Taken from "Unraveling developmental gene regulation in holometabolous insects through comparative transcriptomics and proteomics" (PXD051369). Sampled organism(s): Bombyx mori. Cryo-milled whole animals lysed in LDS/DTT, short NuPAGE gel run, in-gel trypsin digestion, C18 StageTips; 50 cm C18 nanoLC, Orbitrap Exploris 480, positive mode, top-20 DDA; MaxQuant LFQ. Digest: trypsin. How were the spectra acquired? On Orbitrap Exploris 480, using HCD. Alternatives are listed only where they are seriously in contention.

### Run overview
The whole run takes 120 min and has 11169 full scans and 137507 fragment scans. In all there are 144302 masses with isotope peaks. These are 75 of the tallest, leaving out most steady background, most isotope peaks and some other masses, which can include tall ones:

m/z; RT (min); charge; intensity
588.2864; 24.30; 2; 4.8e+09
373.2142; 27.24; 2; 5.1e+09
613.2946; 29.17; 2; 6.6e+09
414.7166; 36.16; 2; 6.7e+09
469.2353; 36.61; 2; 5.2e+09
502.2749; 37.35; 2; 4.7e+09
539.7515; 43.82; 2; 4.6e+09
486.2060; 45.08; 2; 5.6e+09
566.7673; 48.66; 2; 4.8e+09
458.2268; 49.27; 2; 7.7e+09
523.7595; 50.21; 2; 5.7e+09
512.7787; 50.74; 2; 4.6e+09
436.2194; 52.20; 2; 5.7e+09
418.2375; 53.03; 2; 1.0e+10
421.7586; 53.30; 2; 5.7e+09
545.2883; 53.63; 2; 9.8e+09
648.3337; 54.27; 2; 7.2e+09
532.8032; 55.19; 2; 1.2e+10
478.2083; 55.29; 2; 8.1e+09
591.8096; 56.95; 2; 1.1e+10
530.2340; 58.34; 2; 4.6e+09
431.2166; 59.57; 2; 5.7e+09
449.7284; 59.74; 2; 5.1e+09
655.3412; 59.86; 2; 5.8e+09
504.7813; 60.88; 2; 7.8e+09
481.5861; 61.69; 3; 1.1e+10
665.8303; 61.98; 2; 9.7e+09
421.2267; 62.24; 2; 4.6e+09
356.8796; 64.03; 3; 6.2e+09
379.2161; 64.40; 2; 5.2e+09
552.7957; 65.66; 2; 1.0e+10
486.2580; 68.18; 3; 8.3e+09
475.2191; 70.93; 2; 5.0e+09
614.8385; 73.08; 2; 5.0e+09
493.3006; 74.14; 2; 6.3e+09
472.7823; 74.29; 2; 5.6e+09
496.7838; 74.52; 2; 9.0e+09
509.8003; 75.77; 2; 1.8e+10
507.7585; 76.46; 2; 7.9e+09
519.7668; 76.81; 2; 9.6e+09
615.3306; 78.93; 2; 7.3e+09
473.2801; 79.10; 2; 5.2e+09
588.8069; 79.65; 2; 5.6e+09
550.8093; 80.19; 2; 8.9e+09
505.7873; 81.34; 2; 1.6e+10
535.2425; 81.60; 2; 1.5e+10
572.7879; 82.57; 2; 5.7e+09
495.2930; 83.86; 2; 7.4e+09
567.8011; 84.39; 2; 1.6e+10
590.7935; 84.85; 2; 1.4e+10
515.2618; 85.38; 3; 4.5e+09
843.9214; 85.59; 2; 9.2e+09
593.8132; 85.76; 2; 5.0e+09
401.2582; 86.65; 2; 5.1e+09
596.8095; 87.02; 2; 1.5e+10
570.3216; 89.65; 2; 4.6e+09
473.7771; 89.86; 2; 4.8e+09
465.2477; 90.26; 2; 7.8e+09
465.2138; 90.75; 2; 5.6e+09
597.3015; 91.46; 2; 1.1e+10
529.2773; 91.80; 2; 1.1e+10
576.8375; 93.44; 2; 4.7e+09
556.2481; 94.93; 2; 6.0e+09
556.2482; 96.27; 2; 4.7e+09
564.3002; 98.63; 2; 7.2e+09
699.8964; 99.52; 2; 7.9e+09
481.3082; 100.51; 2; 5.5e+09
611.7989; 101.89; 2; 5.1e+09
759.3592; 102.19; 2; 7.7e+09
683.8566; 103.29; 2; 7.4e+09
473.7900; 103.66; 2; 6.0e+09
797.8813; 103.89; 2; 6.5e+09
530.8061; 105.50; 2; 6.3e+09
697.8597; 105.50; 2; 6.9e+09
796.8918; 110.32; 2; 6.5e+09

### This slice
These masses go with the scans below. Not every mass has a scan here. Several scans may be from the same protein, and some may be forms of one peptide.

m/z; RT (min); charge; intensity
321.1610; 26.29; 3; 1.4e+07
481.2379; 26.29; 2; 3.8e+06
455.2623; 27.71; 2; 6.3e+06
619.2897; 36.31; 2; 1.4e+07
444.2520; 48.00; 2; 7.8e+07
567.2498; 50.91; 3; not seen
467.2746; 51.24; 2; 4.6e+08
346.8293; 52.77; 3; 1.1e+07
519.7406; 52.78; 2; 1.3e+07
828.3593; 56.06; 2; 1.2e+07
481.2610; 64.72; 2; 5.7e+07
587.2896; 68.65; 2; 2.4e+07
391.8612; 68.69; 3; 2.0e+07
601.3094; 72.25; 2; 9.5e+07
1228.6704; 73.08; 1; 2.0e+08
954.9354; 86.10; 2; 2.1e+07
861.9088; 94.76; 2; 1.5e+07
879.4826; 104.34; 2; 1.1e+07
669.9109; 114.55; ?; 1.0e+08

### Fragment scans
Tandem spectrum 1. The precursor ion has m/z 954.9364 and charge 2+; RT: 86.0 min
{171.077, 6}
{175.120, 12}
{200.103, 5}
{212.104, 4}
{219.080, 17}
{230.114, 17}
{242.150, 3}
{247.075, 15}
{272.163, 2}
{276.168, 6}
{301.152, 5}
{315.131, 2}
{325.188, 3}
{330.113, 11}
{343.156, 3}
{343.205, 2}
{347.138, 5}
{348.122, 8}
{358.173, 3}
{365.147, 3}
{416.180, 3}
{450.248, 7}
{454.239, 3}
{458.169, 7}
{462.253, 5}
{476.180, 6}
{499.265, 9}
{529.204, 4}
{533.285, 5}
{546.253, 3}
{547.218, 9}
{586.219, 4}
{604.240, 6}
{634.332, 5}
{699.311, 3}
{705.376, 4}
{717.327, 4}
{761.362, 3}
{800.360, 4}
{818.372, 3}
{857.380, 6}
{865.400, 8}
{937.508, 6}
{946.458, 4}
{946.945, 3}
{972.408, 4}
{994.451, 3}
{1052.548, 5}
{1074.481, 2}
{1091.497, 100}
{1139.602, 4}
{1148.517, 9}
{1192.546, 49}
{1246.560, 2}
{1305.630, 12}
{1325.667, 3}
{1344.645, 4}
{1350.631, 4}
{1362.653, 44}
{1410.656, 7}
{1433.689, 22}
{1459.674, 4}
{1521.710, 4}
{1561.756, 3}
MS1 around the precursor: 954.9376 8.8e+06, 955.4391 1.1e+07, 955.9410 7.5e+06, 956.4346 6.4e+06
Best hit: DMTQAGLTPEC(cam)ATAWTR
Assignment confidence: confident
From: Glypican-6 (A0A8R1WF74)
Peak annotations: 175.120 y1 +R | 276.168 y2 +T | 533.285 y4 +AW | 634.332 y5 +T | 705.376 y6 +A | 865.400 y7 +C(cam) | 994.451 y8 +E | 1091.497 y9 +P | 546.253 y9^2 | 1192.546 y10 +T | 1305.630 y11 +L | 1362.653 y12 +G | 1433.689 y13 +A | 1561.756 y14 +Q | 247.075 b2 +DM | 348.122 b3 +T | 476.180 b4 +Q | 547.218 b5 +A | 604.240 b6 +G | 717.327 b7 +L | 818.372 b8 +T | 1074.481 y9-NH3 | 1344.645 y12-H2O | 330.113 b3-H2O | 458.169 b4-H2O | 699.311 b7-H2O | 800.360 b8-H2O | 219.080 a2 | 200.103 QA internal | 212.104 TQ-H2O internal | 230.114 TQ internal | 242.150 AGL internal | 272.163 GLT internal | 301.152 TQA internal | 358.173 TQAG internal

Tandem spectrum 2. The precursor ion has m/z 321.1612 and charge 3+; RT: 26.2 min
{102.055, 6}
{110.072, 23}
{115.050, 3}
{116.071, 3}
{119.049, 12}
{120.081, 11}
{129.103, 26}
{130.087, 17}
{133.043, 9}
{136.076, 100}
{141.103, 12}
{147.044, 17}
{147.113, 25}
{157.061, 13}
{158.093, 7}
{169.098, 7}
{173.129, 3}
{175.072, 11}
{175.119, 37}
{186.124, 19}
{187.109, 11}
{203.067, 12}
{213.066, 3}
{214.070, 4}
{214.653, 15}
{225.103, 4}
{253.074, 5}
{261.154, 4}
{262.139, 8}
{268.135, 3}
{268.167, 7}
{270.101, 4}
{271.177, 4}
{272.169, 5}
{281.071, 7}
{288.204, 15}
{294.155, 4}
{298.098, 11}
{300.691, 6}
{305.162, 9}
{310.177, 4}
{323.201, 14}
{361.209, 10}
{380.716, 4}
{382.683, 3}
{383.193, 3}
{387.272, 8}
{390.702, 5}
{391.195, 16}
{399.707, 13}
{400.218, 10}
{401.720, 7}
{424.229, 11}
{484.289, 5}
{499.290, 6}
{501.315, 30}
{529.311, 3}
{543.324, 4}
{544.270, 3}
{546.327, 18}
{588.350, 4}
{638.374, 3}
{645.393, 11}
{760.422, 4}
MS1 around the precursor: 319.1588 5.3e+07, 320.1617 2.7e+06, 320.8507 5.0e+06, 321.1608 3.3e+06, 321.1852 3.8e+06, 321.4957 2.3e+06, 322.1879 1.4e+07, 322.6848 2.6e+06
Best hit: YC(cam)HNVIR
Assignment confidence: confident
From: Glypican-6 (A0A8R1WF74)
Peak annotations: 175.119 y1 +R | 288.204 y2 +I | 387.272 y3 +V | 501.315 y4 +N | 638.374 y5 +H | 399.707 y6^2 +C(cam) | 158.093 y1-NH3 | 271.177 y2-NH3 | 484.289 y4-NH3 | 391.195 y6-NH3^2 | 110.072 imm H | 133.043 imm C(cam) | 136.076 imm Y

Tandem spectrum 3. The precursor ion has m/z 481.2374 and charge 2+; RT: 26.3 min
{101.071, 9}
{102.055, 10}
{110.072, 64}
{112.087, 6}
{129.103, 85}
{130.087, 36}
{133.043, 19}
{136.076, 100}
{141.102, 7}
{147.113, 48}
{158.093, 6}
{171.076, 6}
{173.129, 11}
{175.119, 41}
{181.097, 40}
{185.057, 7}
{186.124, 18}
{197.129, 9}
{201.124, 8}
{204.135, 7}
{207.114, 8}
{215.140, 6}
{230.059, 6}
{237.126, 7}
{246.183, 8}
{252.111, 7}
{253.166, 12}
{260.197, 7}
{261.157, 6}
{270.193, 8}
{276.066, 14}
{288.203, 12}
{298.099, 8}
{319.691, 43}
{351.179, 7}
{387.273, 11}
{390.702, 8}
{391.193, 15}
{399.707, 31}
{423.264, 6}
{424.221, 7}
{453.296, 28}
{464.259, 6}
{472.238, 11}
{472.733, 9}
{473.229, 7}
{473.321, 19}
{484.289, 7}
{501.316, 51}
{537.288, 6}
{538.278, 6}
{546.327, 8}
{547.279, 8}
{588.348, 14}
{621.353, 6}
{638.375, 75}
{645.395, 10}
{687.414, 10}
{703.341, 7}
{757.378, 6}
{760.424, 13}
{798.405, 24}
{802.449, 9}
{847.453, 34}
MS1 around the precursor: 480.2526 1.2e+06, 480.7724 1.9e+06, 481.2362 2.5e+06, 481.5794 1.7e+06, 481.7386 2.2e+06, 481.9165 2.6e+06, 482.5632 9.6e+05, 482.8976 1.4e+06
Same neutral mass as scan 2, at another charge and at about the same time. Recurring here: that scan's y1, y2, y3, y4, y5 and y6^2.
Best hit: YC(cam)HNVIR
Assignment confidence: confident
From: Glypican-6 (A0A8R1WF74)
Peak annotations: 175.119 y1 +R | 288.203 y2 +I | 387.273 y3 +V | 501.316 y4 +N | 638.375 y5 +H | 319.691 y5^2 | 798.405 y6 +C(cam) | 399.707 y6^2 | 158.093 y1-NH3 | 270.193 y2-H2O | 484.289 y4-NH3 | 621.353 y5-NH3 | 391.193 y6-NH3^2 | 472.238 p-H2O^2 | 252.111 HN internal | 298.099 C(cam)H internal | 351.179 HNV internal | 464.259 HNVI internal | 110.072 imm H | 112.087 imm R-NH3 | 133.043 imm C(cam) | 136.076 imm Y

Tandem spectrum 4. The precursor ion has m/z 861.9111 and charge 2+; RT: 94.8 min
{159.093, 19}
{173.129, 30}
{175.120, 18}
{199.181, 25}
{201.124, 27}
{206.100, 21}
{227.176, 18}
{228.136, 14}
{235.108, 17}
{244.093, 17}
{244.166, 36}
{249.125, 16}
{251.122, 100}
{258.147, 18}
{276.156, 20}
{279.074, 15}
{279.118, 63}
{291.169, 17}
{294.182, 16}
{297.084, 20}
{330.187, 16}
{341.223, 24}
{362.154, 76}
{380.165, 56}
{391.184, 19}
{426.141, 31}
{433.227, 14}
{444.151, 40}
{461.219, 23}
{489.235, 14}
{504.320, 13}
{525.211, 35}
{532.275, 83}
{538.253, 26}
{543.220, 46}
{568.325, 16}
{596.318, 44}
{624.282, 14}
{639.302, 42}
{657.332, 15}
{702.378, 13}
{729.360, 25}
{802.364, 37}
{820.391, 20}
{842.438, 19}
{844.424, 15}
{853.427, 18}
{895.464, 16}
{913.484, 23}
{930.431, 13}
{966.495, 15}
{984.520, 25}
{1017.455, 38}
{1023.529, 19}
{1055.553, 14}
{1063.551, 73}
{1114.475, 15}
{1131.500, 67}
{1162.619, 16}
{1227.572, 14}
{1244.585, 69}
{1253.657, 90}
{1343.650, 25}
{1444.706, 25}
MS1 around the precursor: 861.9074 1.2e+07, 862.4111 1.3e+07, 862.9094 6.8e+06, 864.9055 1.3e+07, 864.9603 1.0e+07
Best hit: MFTVLNSQYTFDEK
Assignment confidence: confident
From: Glypican-6 (A0A8R1WF74)
Peak annotations: 276.156 y2 +EK | 391.184 y3 +D | 538.253 y4 +F | 639.302 y5 +T | 802.364 y6 +Y | 930.431 y7 +Q | 1017.455 y8 +S | 1131.500 y9 +N | 1244.585 y10 +L | 1343.650 y11 +V | 1444.706 y12 +T | 279.118 b2 +MF | 380.165 b3 +T | 258.147 y2-H2O | 1114.475 y9-NH3 | 362.154 b3-H2O | 461.219 b4-H2O | 251.122 a2

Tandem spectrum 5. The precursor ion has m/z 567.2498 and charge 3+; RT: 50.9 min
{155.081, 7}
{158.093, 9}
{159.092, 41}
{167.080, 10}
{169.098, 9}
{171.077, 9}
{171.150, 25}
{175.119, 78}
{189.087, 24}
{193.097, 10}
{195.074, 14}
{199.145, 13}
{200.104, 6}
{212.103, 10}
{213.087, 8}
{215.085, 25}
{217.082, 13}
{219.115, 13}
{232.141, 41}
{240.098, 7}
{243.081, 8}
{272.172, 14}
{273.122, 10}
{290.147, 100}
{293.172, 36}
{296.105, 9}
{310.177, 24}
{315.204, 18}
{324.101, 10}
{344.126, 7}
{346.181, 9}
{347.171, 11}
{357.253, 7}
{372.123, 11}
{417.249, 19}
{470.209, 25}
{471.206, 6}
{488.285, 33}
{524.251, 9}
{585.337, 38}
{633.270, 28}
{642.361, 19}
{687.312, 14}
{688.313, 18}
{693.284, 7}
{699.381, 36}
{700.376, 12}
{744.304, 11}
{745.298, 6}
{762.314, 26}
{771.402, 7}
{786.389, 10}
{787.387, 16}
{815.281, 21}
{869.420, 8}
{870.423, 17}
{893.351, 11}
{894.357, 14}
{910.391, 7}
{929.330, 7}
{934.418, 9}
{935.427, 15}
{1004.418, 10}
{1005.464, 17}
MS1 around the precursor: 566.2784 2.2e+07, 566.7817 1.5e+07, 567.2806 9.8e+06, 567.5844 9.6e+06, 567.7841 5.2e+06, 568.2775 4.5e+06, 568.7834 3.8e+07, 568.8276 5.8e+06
Best hit: SEDSHGSDWGGPALER
Assignment confidence: confident
From: Glypican-6 (A0A8R1WF74)
Peak annotations: 175.119 y1 +R | 417.249 y3 +LE | 488.285 y4 +A | 585.337 y5 +P | 293.172 y5^2 | 642.361 y6 +G | 699.381 y7 +G | 217.082 b2 +SE | 815.281 b8 | 158.093 y1-NH3 | 189.087 a2 | 212.103 GGP internal | 159.092 imm W

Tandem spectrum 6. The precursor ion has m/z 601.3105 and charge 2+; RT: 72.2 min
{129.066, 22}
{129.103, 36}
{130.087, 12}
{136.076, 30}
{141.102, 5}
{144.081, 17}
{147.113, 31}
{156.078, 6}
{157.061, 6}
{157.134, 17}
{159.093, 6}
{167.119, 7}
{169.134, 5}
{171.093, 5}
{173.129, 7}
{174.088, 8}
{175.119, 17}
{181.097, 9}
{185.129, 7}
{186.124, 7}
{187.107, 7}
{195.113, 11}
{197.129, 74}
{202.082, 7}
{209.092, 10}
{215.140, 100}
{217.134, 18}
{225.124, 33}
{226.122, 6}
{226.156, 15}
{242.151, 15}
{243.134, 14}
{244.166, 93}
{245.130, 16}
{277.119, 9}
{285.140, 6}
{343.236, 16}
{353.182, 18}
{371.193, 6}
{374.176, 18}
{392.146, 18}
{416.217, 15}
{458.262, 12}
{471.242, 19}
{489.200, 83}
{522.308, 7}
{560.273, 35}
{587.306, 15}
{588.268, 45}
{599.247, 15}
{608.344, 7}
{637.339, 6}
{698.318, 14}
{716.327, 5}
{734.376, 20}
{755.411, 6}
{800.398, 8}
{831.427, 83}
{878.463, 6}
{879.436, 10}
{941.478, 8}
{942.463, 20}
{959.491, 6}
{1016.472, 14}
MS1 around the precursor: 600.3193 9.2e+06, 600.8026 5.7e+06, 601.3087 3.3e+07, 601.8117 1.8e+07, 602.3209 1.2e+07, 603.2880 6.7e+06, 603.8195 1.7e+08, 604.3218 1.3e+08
Best hit: EIQPFEDVPK
Assignment confidence: confident
From: Glypican-6 (A0A8R1WF74)
Peak annotations: 147.113 y1 +K | 244.166 y2 +P | 343.236 y3 +V | 458.262 y4 +D | 587.306 y5 +E | 734.376 y6 +F | 831.427 y7 +P | 416.217 y7^2 | 959.491 y8 +Q | 243.134 b2 +EI | 371.193 b3 +Q | 129.103 y1-H2O | 130.087 y1-NH3 | 226.156 y2-H2O | 941.478 y8-H2O | 942.463 y8-NH3 | 471.242 y8-H2O^2 | 225.124 b2-H2O | 353.182 b3-H2O | 215.140 a2 | 169.134 VP-CO internal | 197.129 VP internal | 217.134 PF-CO internal | 242.151 IQ internal | 245.130 PF internal | 277.119 FE internal | 392.146 FED internal | 489.200 PFED internal | 588.268 PFEDV internal

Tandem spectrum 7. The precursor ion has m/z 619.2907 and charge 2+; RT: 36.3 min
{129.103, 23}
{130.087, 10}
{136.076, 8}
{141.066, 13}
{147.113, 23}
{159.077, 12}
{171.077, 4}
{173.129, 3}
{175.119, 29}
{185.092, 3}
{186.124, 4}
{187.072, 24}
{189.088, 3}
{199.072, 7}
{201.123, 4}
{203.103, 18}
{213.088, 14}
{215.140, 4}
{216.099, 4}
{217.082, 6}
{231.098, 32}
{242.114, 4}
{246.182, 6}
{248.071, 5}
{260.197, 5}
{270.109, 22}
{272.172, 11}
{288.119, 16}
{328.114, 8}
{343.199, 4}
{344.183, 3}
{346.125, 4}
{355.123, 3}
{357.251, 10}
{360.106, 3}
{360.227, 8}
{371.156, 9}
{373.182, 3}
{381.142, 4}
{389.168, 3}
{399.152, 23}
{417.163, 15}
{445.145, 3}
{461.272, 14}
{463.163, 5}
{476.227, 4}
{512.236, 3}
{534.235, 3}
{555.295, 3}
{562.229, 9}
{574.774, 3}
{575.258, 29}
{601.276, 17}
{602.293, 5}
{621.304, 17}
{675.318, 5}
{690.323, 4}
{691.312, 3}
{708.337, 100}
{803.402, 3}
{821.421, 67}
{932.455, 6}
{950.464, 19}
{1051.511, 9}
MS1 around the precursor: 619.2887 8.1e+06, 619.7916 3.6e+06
Best hit: ADTEISC(cam)TNVK
Assignment confidence: confident
From: Glypican-6 (A0A8R1WF74)
Peak annotations: 147.113 y1 +K | 246.182 y2 +V | 360.227 y3 +N | 461.272 y4 +T | 621.304 y5 +C(cam) | 708.337 y6 +S | 821.421 y7 +I | 950.464 y8 +E | 1051.511 y9 +T | 187.072 b2 +AD | 288.119 b3 +T | 417.163 b4 +E | 129.103 y1-H2O | 130.087 y1-NH3 | 343.199 y3-NH3 | 690.323 y6-H2O | 691.312 y6-NH3 | 803.402 y7-H2O | 932.455 y8-H2O | 575.258 y10-NH3^2 | 270.109 b3-H2O | 399.152 b4-H2O | 512.236 b5-H2O | 159.077 a2 | 389.168 a4 | 173.129 IS-CO internal | 189.088 DT-CO internal | 199.072 DT-H2O internal | 201.123 IS internal | 203.103 TE-CO internal | 213.088 TE-H2O internal | 216.099 TN internal | 217.082 DT internal | 231.098 TE internal | 248.071 SC(cam) internal | 328.114 DTE-H2O internal | 344.183 TEI internal | 346.125 DTE internal | 463.163 SC(cam)TN internal

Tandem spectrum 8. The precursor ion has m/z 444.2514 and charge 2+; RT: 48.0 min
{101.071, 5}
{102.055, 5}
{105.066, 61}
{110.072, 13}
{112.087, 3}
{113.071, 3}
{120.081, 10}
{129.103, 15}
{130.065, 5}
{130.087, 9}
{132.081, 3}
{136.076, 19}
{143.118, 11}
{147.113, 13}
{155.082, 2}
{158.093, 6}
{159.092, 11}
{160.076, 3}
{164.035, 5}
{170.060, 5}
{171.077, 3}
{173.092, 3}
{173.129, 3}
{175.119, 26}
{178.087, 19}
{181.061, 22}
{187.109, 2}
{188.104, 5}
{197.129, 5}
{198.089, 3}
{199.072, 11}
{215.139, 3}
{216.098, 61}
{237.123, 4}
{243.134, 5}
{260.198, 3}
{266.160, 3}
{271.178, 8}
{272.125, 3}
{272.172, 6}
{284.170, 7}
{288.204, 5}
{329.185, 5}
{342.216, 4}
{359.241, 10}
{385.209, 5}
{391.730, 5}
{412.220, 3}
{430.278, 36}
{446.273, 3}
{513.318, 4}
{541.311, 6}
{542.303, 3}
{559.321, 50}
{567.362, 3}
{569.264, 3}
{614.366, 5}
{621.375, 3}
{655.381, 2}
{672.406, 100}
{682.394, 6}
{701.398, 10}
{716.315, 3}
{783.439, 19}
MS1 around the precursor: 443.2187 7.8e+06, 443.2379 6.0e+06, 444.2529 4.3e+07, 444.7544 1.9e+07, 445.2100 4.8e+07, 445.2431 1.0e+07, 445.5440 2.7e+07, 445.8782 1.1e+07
Best hit: SQLEAALR
Assignment confidence: fairly confident
From: Glypican-6 (A0A8R1WF74)
Peak annotations: 175.119 y1 +R | 288.204 y2 +L | 359.241 y3 +A | 430.278 y4 +A | 559.321 y5 +E | 672.406 y6 +L | 216.098 b2 +SQ | 329.185 b3 +L | 158.093 y1-NH3 | 271.178 y2-NH3 | 342.216 y3-NH3 | 541.311 y5-H2O | 655.381 y6-NH3 | 783.439 y7-NH3 | 391.730 y7-H2O^2 | 198.089 b2-H2O | 199.072 b2-NH3 | 188.104 a2 | 215.139 LE-CO internal | 243.134 LE internal | 272.125 EAA internal | 385.209 LEAA internal | 101.071 imm Q | 102.055 imm E | 112.087 imm R-NH3

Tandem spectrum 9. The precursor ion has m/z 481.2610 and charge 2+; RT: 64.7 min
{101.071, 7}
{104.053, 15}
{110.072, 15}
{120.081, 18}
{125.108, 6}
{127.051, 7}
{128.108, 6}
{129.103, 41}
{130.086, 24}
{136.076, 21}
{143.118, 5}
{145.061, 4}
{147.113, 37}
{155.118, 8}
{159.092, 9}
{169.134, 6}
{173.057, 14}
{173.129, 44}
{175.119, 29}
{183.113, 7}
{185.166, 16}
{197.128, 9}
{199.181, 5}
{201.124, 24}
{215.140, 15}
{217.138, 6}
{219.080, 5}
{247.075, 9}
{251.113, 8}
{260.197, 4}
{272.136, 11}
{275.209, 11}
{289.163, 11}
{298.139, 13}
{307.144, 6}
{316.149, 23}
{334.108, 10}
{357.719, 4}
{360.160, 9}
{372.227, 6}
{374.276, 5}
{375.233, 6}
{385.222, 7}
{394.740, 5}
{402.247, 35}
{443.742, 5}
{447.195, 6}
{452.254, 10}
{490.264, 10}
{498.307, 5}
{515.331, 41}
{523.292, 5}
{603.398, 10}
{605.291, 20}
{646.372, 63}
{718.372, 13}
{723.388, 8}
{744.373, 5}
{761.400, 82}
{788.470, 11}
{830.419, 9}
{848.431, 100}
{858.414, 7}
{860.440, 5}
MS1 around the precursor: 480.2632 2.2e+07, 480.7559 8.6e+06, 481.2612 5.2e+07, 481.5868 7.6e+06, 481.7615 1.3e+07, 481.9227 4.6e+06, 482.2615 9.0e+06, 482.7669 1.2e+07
Best hit: LSDMLLNR
Assignment confidence: confident
From: Glypican-6 (A0A8R1WF74)
Peak annotations: 175.119 y1 +R | 289.163 y2 +N | 402.247 y3 +L | 515.331 y4 +L | 646.372 y5 +M | 761.400 y6 +D | 848.431 y7 +S | 201.124 b2 +LS | 316.149 b3 +D | 447.195 b4 +M | 272.136 y2-NH3 | 385.222 y3-NH3 | 498.307 y4-NH3 | 744.373 y6-NH3 | 830.419 y7-H2O | 183.113 b2-H2O | 298.139 b3-H2O | 173.129 a2 | 219.080 DM-CO internal | 247.075 DM internal | 334.108 SDM internal | 360.160 DML internal | 104.053 imm M

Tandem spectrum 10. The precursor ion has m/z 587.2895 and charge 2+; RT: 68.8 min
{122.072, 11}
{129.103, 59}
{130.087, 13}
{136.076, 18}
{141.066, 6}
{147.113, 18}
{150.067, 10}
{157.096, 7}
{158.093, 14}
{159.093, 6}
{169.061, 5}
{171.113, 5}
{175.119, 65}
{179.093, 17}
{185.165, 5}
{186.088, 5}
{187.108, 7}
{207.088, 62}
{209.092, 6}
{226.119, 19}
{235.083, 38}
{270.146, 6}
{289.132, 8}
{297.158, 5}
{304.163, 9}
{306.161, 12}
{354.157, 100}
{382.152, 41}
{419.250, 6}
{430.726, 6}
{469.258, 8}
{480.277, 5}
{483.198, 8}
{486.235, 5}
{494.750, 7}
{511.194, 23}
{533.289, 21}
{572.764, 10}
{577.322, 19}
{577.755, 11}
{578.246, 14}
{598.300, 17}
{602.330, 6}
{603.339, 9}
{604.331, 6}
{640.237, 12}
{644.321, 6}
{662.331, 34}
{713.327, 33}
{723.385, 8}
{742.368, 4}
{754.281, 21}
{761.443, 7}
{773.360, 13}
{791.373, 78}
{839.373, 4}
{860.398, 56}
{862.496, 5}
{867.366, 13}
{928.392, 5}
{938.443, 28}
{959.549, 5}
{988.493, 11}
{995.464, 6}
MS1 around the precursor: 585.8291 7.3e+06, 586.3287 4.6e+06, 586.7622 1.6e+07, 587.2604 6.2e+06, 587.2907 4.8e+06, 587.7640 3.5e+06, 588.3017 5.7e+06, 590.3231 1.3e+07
Best hit: ANKFDEFFR
Assignment confidence: confident
From: Glypican-6 (A0A8R1WF74)
Peak annotations: 175.119 y1 +R | 469.258 y3 +FF | 598.300 y4 +E | 713.327 y5 +D | 860.398 y6 +F | 988.493 y7 +K | 494.750 y7^2 | 186.088 b2 +AN | 486.235 y7-NH3^2 | 169.061 b2-NH3 | 297.158 b3-NH3 | 158.093 a2

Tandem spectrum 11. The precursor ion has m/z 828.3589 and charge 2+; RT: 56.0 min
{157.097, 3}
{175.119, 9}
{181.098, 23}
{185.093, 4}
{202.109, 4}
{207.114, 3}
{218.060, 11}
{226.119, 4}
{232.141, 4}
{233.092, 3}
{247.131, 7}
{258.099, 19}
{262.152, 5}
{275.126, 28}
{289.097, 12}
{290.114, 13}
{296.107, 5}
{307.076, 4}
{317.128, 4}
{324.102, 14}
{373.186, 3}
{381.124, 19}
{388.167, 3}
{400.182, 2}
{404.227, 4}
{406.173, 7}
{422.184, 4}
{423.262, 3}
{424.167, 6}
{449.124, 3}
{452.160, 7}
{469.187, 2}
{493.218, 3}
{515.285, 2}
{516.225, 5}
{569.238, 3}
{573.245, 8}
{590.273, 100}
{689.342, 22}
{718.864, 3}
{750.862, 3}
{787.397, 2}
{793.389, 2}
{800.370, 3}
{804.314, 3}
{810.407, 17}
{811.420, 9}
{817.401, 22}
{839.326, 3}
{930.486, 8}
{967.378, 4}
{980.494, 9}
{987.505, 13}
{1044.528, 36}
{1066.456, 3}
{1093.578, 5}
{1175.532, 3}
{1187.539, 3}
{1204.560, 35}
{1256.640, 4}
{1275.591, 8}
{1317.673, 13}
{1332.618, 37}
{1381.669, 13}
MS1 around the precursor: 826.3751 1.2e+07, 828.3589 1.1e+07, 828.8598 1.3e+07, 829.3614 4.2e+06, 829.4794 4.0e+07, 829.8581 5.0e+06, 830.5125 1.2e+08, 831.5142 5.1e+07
Best hit: YC(cam)GAC(cam)GGLQVPAC(cam)SR
Assignment confidence: confident
From: Glypican-6 (A0A8R1WF74)
Peak annotations: 175.119 y1 +R | 262.152 y2 +S | 422.184 y3 +C(cam) | 493.218 y4 +A | 590.273 y5 +P | 689.342 y6 +V | 817.401 y7 +Q | 930.486 y8 +L | 987.505 y9 +G | 1044.528 y10 +G | 1204.560 y11 +C(cam) | 1275.591 y12 +A | 1332.618 y13 +G | 324.102 b2 +YC(cam) | 381.124 b3 +G | 452.160 b4 +A | 839.326 b8 | 967.378 b9 +Q | 1066.456 b10 +V | 573.245 y5-NH3 | 800.370 y7-NH3 | 1187.539 y11-NH3 | 296.107 a2 | 424.167 a4 | 218.060 C(cam)G internal | 289.097 C(cam)GA internal | 388.167 C(cam)GGL internal

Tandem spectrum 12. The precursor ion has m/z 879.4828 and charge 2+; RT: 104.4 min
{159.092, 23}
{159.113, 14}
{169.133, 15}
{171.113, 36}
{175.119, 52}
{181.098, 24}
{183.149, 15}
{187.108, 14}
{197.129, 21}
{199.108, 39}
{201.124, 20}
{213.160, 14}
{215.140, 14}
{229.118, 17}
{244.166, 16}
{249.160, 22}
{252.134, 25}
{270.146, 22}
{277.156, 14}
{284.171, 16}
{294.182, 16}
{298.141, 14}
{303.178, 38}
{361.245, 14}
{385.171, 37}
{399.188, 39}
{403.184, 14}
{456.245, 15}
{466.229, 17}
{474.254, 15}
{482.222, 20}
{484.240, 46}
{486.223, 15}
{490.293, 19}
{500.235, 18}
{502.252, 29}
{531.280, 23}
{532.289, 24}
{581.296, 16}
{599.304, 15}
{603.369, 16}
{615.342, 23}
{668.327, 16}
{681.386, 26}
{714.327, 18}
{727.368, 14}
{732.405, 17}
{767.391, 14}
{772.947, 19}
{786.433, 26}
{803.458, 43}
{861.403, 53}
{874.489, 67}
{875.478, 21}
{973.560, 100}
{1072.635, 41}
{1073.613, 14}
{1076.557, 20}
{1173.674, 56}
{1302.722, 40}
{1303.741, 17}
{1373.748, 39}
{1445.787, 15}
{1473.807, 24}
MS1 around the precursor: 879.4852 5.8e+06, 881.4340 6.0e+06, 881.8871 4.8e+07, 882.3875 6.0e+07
Best hit: VSPTAETVVAAEIETLK
Assignment confidence: confident
From: Glypican-6 (A0A8R1WF74)
Peak annotations: 361.245 y3 +TLK | 490.293 y4 +E | 603.369 y5 +I | 732.405 y6 +E | 803.458 y7 +A | 874.489 y8 +A | 973.560 y9 +V | 1072.635 y10 +V | 1173.674 y11 +T | 1302.722 y12 +E | 1373.748 y13 +A | 786.433 y15^2 +PT | 187.108 b2 +VS | 456.245 b5 +PTA | 668.327 b7-H2O | 767.391 b8-H2O | 159.113 a2 | 252.134 PTA-H2O internal | 270.146 PTA internal | 399.188 PTAE internal | 403.184 TAET internal | 500.235 PTAET internal | 599.304 PTAETV internal

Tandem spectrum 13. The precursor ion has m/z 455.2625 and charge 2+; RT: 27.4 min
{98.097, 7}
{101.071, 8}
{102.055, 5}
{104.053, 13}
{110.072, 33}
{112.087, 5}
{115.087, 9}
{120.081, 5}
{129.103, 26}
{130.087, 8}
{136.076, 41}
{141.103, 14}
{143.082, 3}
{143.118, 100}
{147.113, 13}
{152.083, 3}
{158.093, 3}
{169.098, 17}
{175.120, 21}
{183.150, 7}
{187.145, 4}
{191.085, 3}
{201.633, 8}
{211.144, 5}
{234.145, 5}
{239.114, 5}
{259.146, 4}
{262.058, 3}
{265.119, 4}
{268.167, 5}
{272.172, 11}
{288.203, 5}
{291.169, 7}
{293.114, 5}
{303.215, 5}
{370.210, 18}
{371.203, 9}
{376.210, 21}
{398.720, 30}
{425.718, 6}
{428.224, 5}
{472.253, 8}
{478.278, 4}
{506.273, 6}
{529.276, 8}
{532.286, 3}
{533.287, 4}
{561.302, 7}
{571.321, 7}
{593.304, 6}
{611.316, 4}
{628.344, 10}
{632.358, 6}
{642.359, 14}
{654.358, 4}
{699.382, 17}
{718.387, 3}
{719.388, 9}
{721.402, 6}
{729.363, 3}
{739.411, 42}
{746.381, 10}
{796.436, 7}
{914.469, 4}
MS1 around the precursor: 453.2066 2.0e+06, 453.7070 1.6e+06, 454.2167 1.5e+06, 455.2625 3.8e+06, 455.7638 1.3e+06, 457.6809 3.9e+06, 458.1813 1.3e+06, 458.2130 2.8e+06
Best hit: IPGDAPALR
Assignment confidence: leaning
From: Uncharacterized protein (A0A8R2R6C2), if the peptide is right
Peak annotations: 175.120 y1 +R | 288.203 y2 +L | 642.359 y6 | 699.382 y7 +G | 796.436 y8 +P | 398.720 y8^2 | 211.144 b2 +IP | 268.167 b3 +G | 158.093 y1-NH3 | 183.150 a2 | 112.087 imm R-NH3

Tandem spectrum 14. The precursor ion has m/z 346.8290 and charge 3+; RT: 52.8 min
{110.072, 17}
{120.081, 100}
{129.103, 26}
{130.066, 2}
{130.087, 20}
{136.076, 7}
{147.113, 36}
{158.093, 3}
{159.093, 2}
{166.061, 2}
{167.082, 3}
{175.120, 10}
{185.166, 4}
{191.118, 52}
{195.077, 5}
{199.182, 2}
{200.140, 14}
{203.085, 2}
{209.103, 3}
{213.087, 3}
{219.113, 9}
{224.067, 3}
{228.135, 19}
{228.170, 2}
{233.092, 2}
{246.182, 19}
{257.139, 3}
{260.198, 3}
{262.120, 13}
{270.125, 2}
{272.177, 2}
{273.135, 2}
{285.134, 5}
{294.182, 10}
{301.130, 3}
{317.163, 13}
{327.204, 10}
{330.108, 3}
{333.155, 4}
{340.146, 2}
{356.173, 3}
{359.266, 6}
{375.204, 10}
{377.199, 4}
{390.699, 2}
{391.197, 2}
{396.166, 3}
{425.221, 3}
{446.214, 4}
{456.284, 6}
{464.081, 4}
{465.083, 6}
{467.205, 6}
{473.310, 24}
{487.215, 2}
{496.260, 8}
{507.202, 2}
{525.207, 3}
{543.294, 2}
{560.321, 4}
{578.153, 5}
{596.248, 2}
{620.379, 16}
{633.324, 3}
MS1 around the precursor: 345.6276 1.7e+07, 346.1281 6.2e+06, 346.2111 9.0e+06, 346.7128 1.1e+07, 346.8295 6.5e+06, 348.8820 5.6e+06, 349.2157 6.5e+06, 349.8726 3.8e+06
Best hit: EEFHAMFK
Assignment confidence: confident
From: Glypican-6 (A0A8R1WF74)
Peak annotations: 147.113 y1 +K | 294.182 y2 +F | 425.221 y3 +M | 496.260 y4 +A | 633.324 y5 +H | 317.163 y5^2 | 390.699 y6^2 +F | 129.103 y1-H2O | 130.087 y1-NH3 | 446.214 y7-H2O^2 | 525.207 b4-H2O | 596.248 b5-H2O | 340.146 HAM internal | 356.173 FHA internal | 487.215 FHAM internal | 110.072 imm H | 120.081 imm F

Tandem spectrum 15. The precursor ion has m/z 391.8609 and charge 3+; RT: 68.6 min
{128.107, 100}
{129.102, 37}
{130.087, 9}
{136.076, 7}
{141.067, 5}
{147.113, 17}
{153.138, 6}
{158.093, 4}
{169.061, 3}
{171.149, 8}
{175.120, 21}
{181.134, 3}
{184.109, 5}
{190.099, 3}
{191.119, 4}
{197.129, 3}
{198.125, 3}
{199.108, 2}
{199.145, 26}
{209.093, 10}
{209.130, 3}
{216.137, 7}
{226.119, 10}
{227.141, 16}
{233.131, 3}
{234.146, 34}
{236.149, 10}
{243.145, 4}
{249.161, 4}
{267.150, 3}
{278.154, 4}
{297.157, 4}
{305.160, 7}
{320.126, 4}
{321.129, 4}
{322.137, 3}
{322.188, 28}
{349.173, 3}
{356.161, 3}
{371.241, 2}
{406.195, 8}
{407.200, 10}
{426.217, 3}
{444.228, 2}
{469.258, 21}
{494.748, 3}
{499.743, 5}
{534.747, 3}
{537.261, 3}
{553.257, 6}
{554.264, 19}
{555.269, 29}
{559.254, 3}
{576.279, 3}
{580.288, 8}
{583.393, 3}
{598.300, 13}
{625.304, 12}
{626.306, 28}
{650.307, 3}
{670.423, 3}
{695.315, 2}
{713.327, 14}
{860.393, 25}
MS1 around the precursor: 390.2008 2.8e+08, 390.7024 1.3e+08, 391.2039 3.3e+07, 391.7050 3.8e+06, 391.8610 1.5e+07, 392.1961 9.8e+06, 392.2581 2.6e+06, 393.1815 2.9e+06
The same neutral mass as scan 10, at another charge and at about the same time. Shared peaks include that scan's y1, y3, y4, y5, y6 and y7^2.
Best hit: ANKFDEFFR
Assignment confidence: confident
From: Glypican-6 (A0A8R1WF74)
Peak annotations: 175.120 y1 +R | 322.188 y2 +F | 469.258 y3 +F | 598.300 y4 +E | 713.327 y5 +D | 860.393 y6 +F | 494.748 y7^2 +K | 576.279 b5 | 305.160 y2-NH3 | 580.288 y4-H2O | 695.315 y5-H2O | 169.061 b2-NH3 | 297.157 b3-NH3 | 444.228 b4-NH3 | 559.254 b5-NH3 | 158.093 a2

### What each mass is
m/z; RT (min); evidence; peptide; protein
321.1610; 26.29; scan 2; YC(cam)HNVIR; Glypican-6 (A0A8R1WF74)
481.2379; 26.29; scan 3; YC(cam)HNVIR; Glypican-6 (A0A8R1WF74)
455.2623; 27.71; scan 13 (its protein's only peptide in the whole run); IPGDAPALR (uncertain); Uncharacterized protein (A0A8R2R6C2), if the peptide is right (rests on one peptide)
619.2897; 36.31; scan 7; ADTEISC(cam)TNVK; Glypican-6 (A0A8R1WF74)
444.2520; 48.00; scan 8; SQLEAALR; Glypican-6 (A0A8R1WF74)
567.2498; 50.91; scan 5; SEDSHGSDWGGPALER; Glypican-6 (A0A8R1WF74)
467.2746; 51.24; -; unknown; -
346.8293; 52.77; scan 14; EEFHAMFK; Glypican-6 (A0A8R1WF74)
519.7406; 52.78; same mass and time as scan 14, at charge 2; EEFHAMFK; Glypican-6 (A0A8R1WF74)
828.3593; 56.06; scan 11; YC(cam)GAC(cam)GGLQVPAC(cam)SR; Glypican-6 (A0A8R1WF74)
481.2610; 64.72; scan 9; LSDMLLNR; Glypican-6 (A0A8R1WF74)
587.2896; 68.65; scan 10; ANKFDEFFR; Glypican-6 (A0A8R1WF74)
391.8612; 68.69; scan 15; ANKFDEFFR; Glypican-6 (A0A8R1WF74)
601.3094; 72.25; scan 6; EIQPFEDVPK; Glypican-6 (A0A8R1WF74)
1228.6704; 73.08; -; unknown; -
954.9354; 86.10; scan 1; DMTQAGLTPEC(cam)ATAWTR; Glypican-6 (A0A8R1WF74)
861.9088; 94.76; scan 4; MFTVLNSQYTFDEK; Glypican-6 (A0A8R1WF74)
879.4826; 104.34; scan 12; VSPTAETVVAAEIETLK; Glypican-6 (A0A8R1WF74)
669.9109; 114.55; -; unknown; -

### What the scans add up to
- Scans 1, 2, 3, 4, 5, 6, 7, 8, 9, 10, 11, 12, 14 and 15: 12 peptides of Glypican-6 (A0A8R1WF74). These scans cover residues 20-30, 76-83, 89-105, 113-120, 167-180, 191-200, 229-245, 248-269, 474-489 and 554-570 of its 759 residues.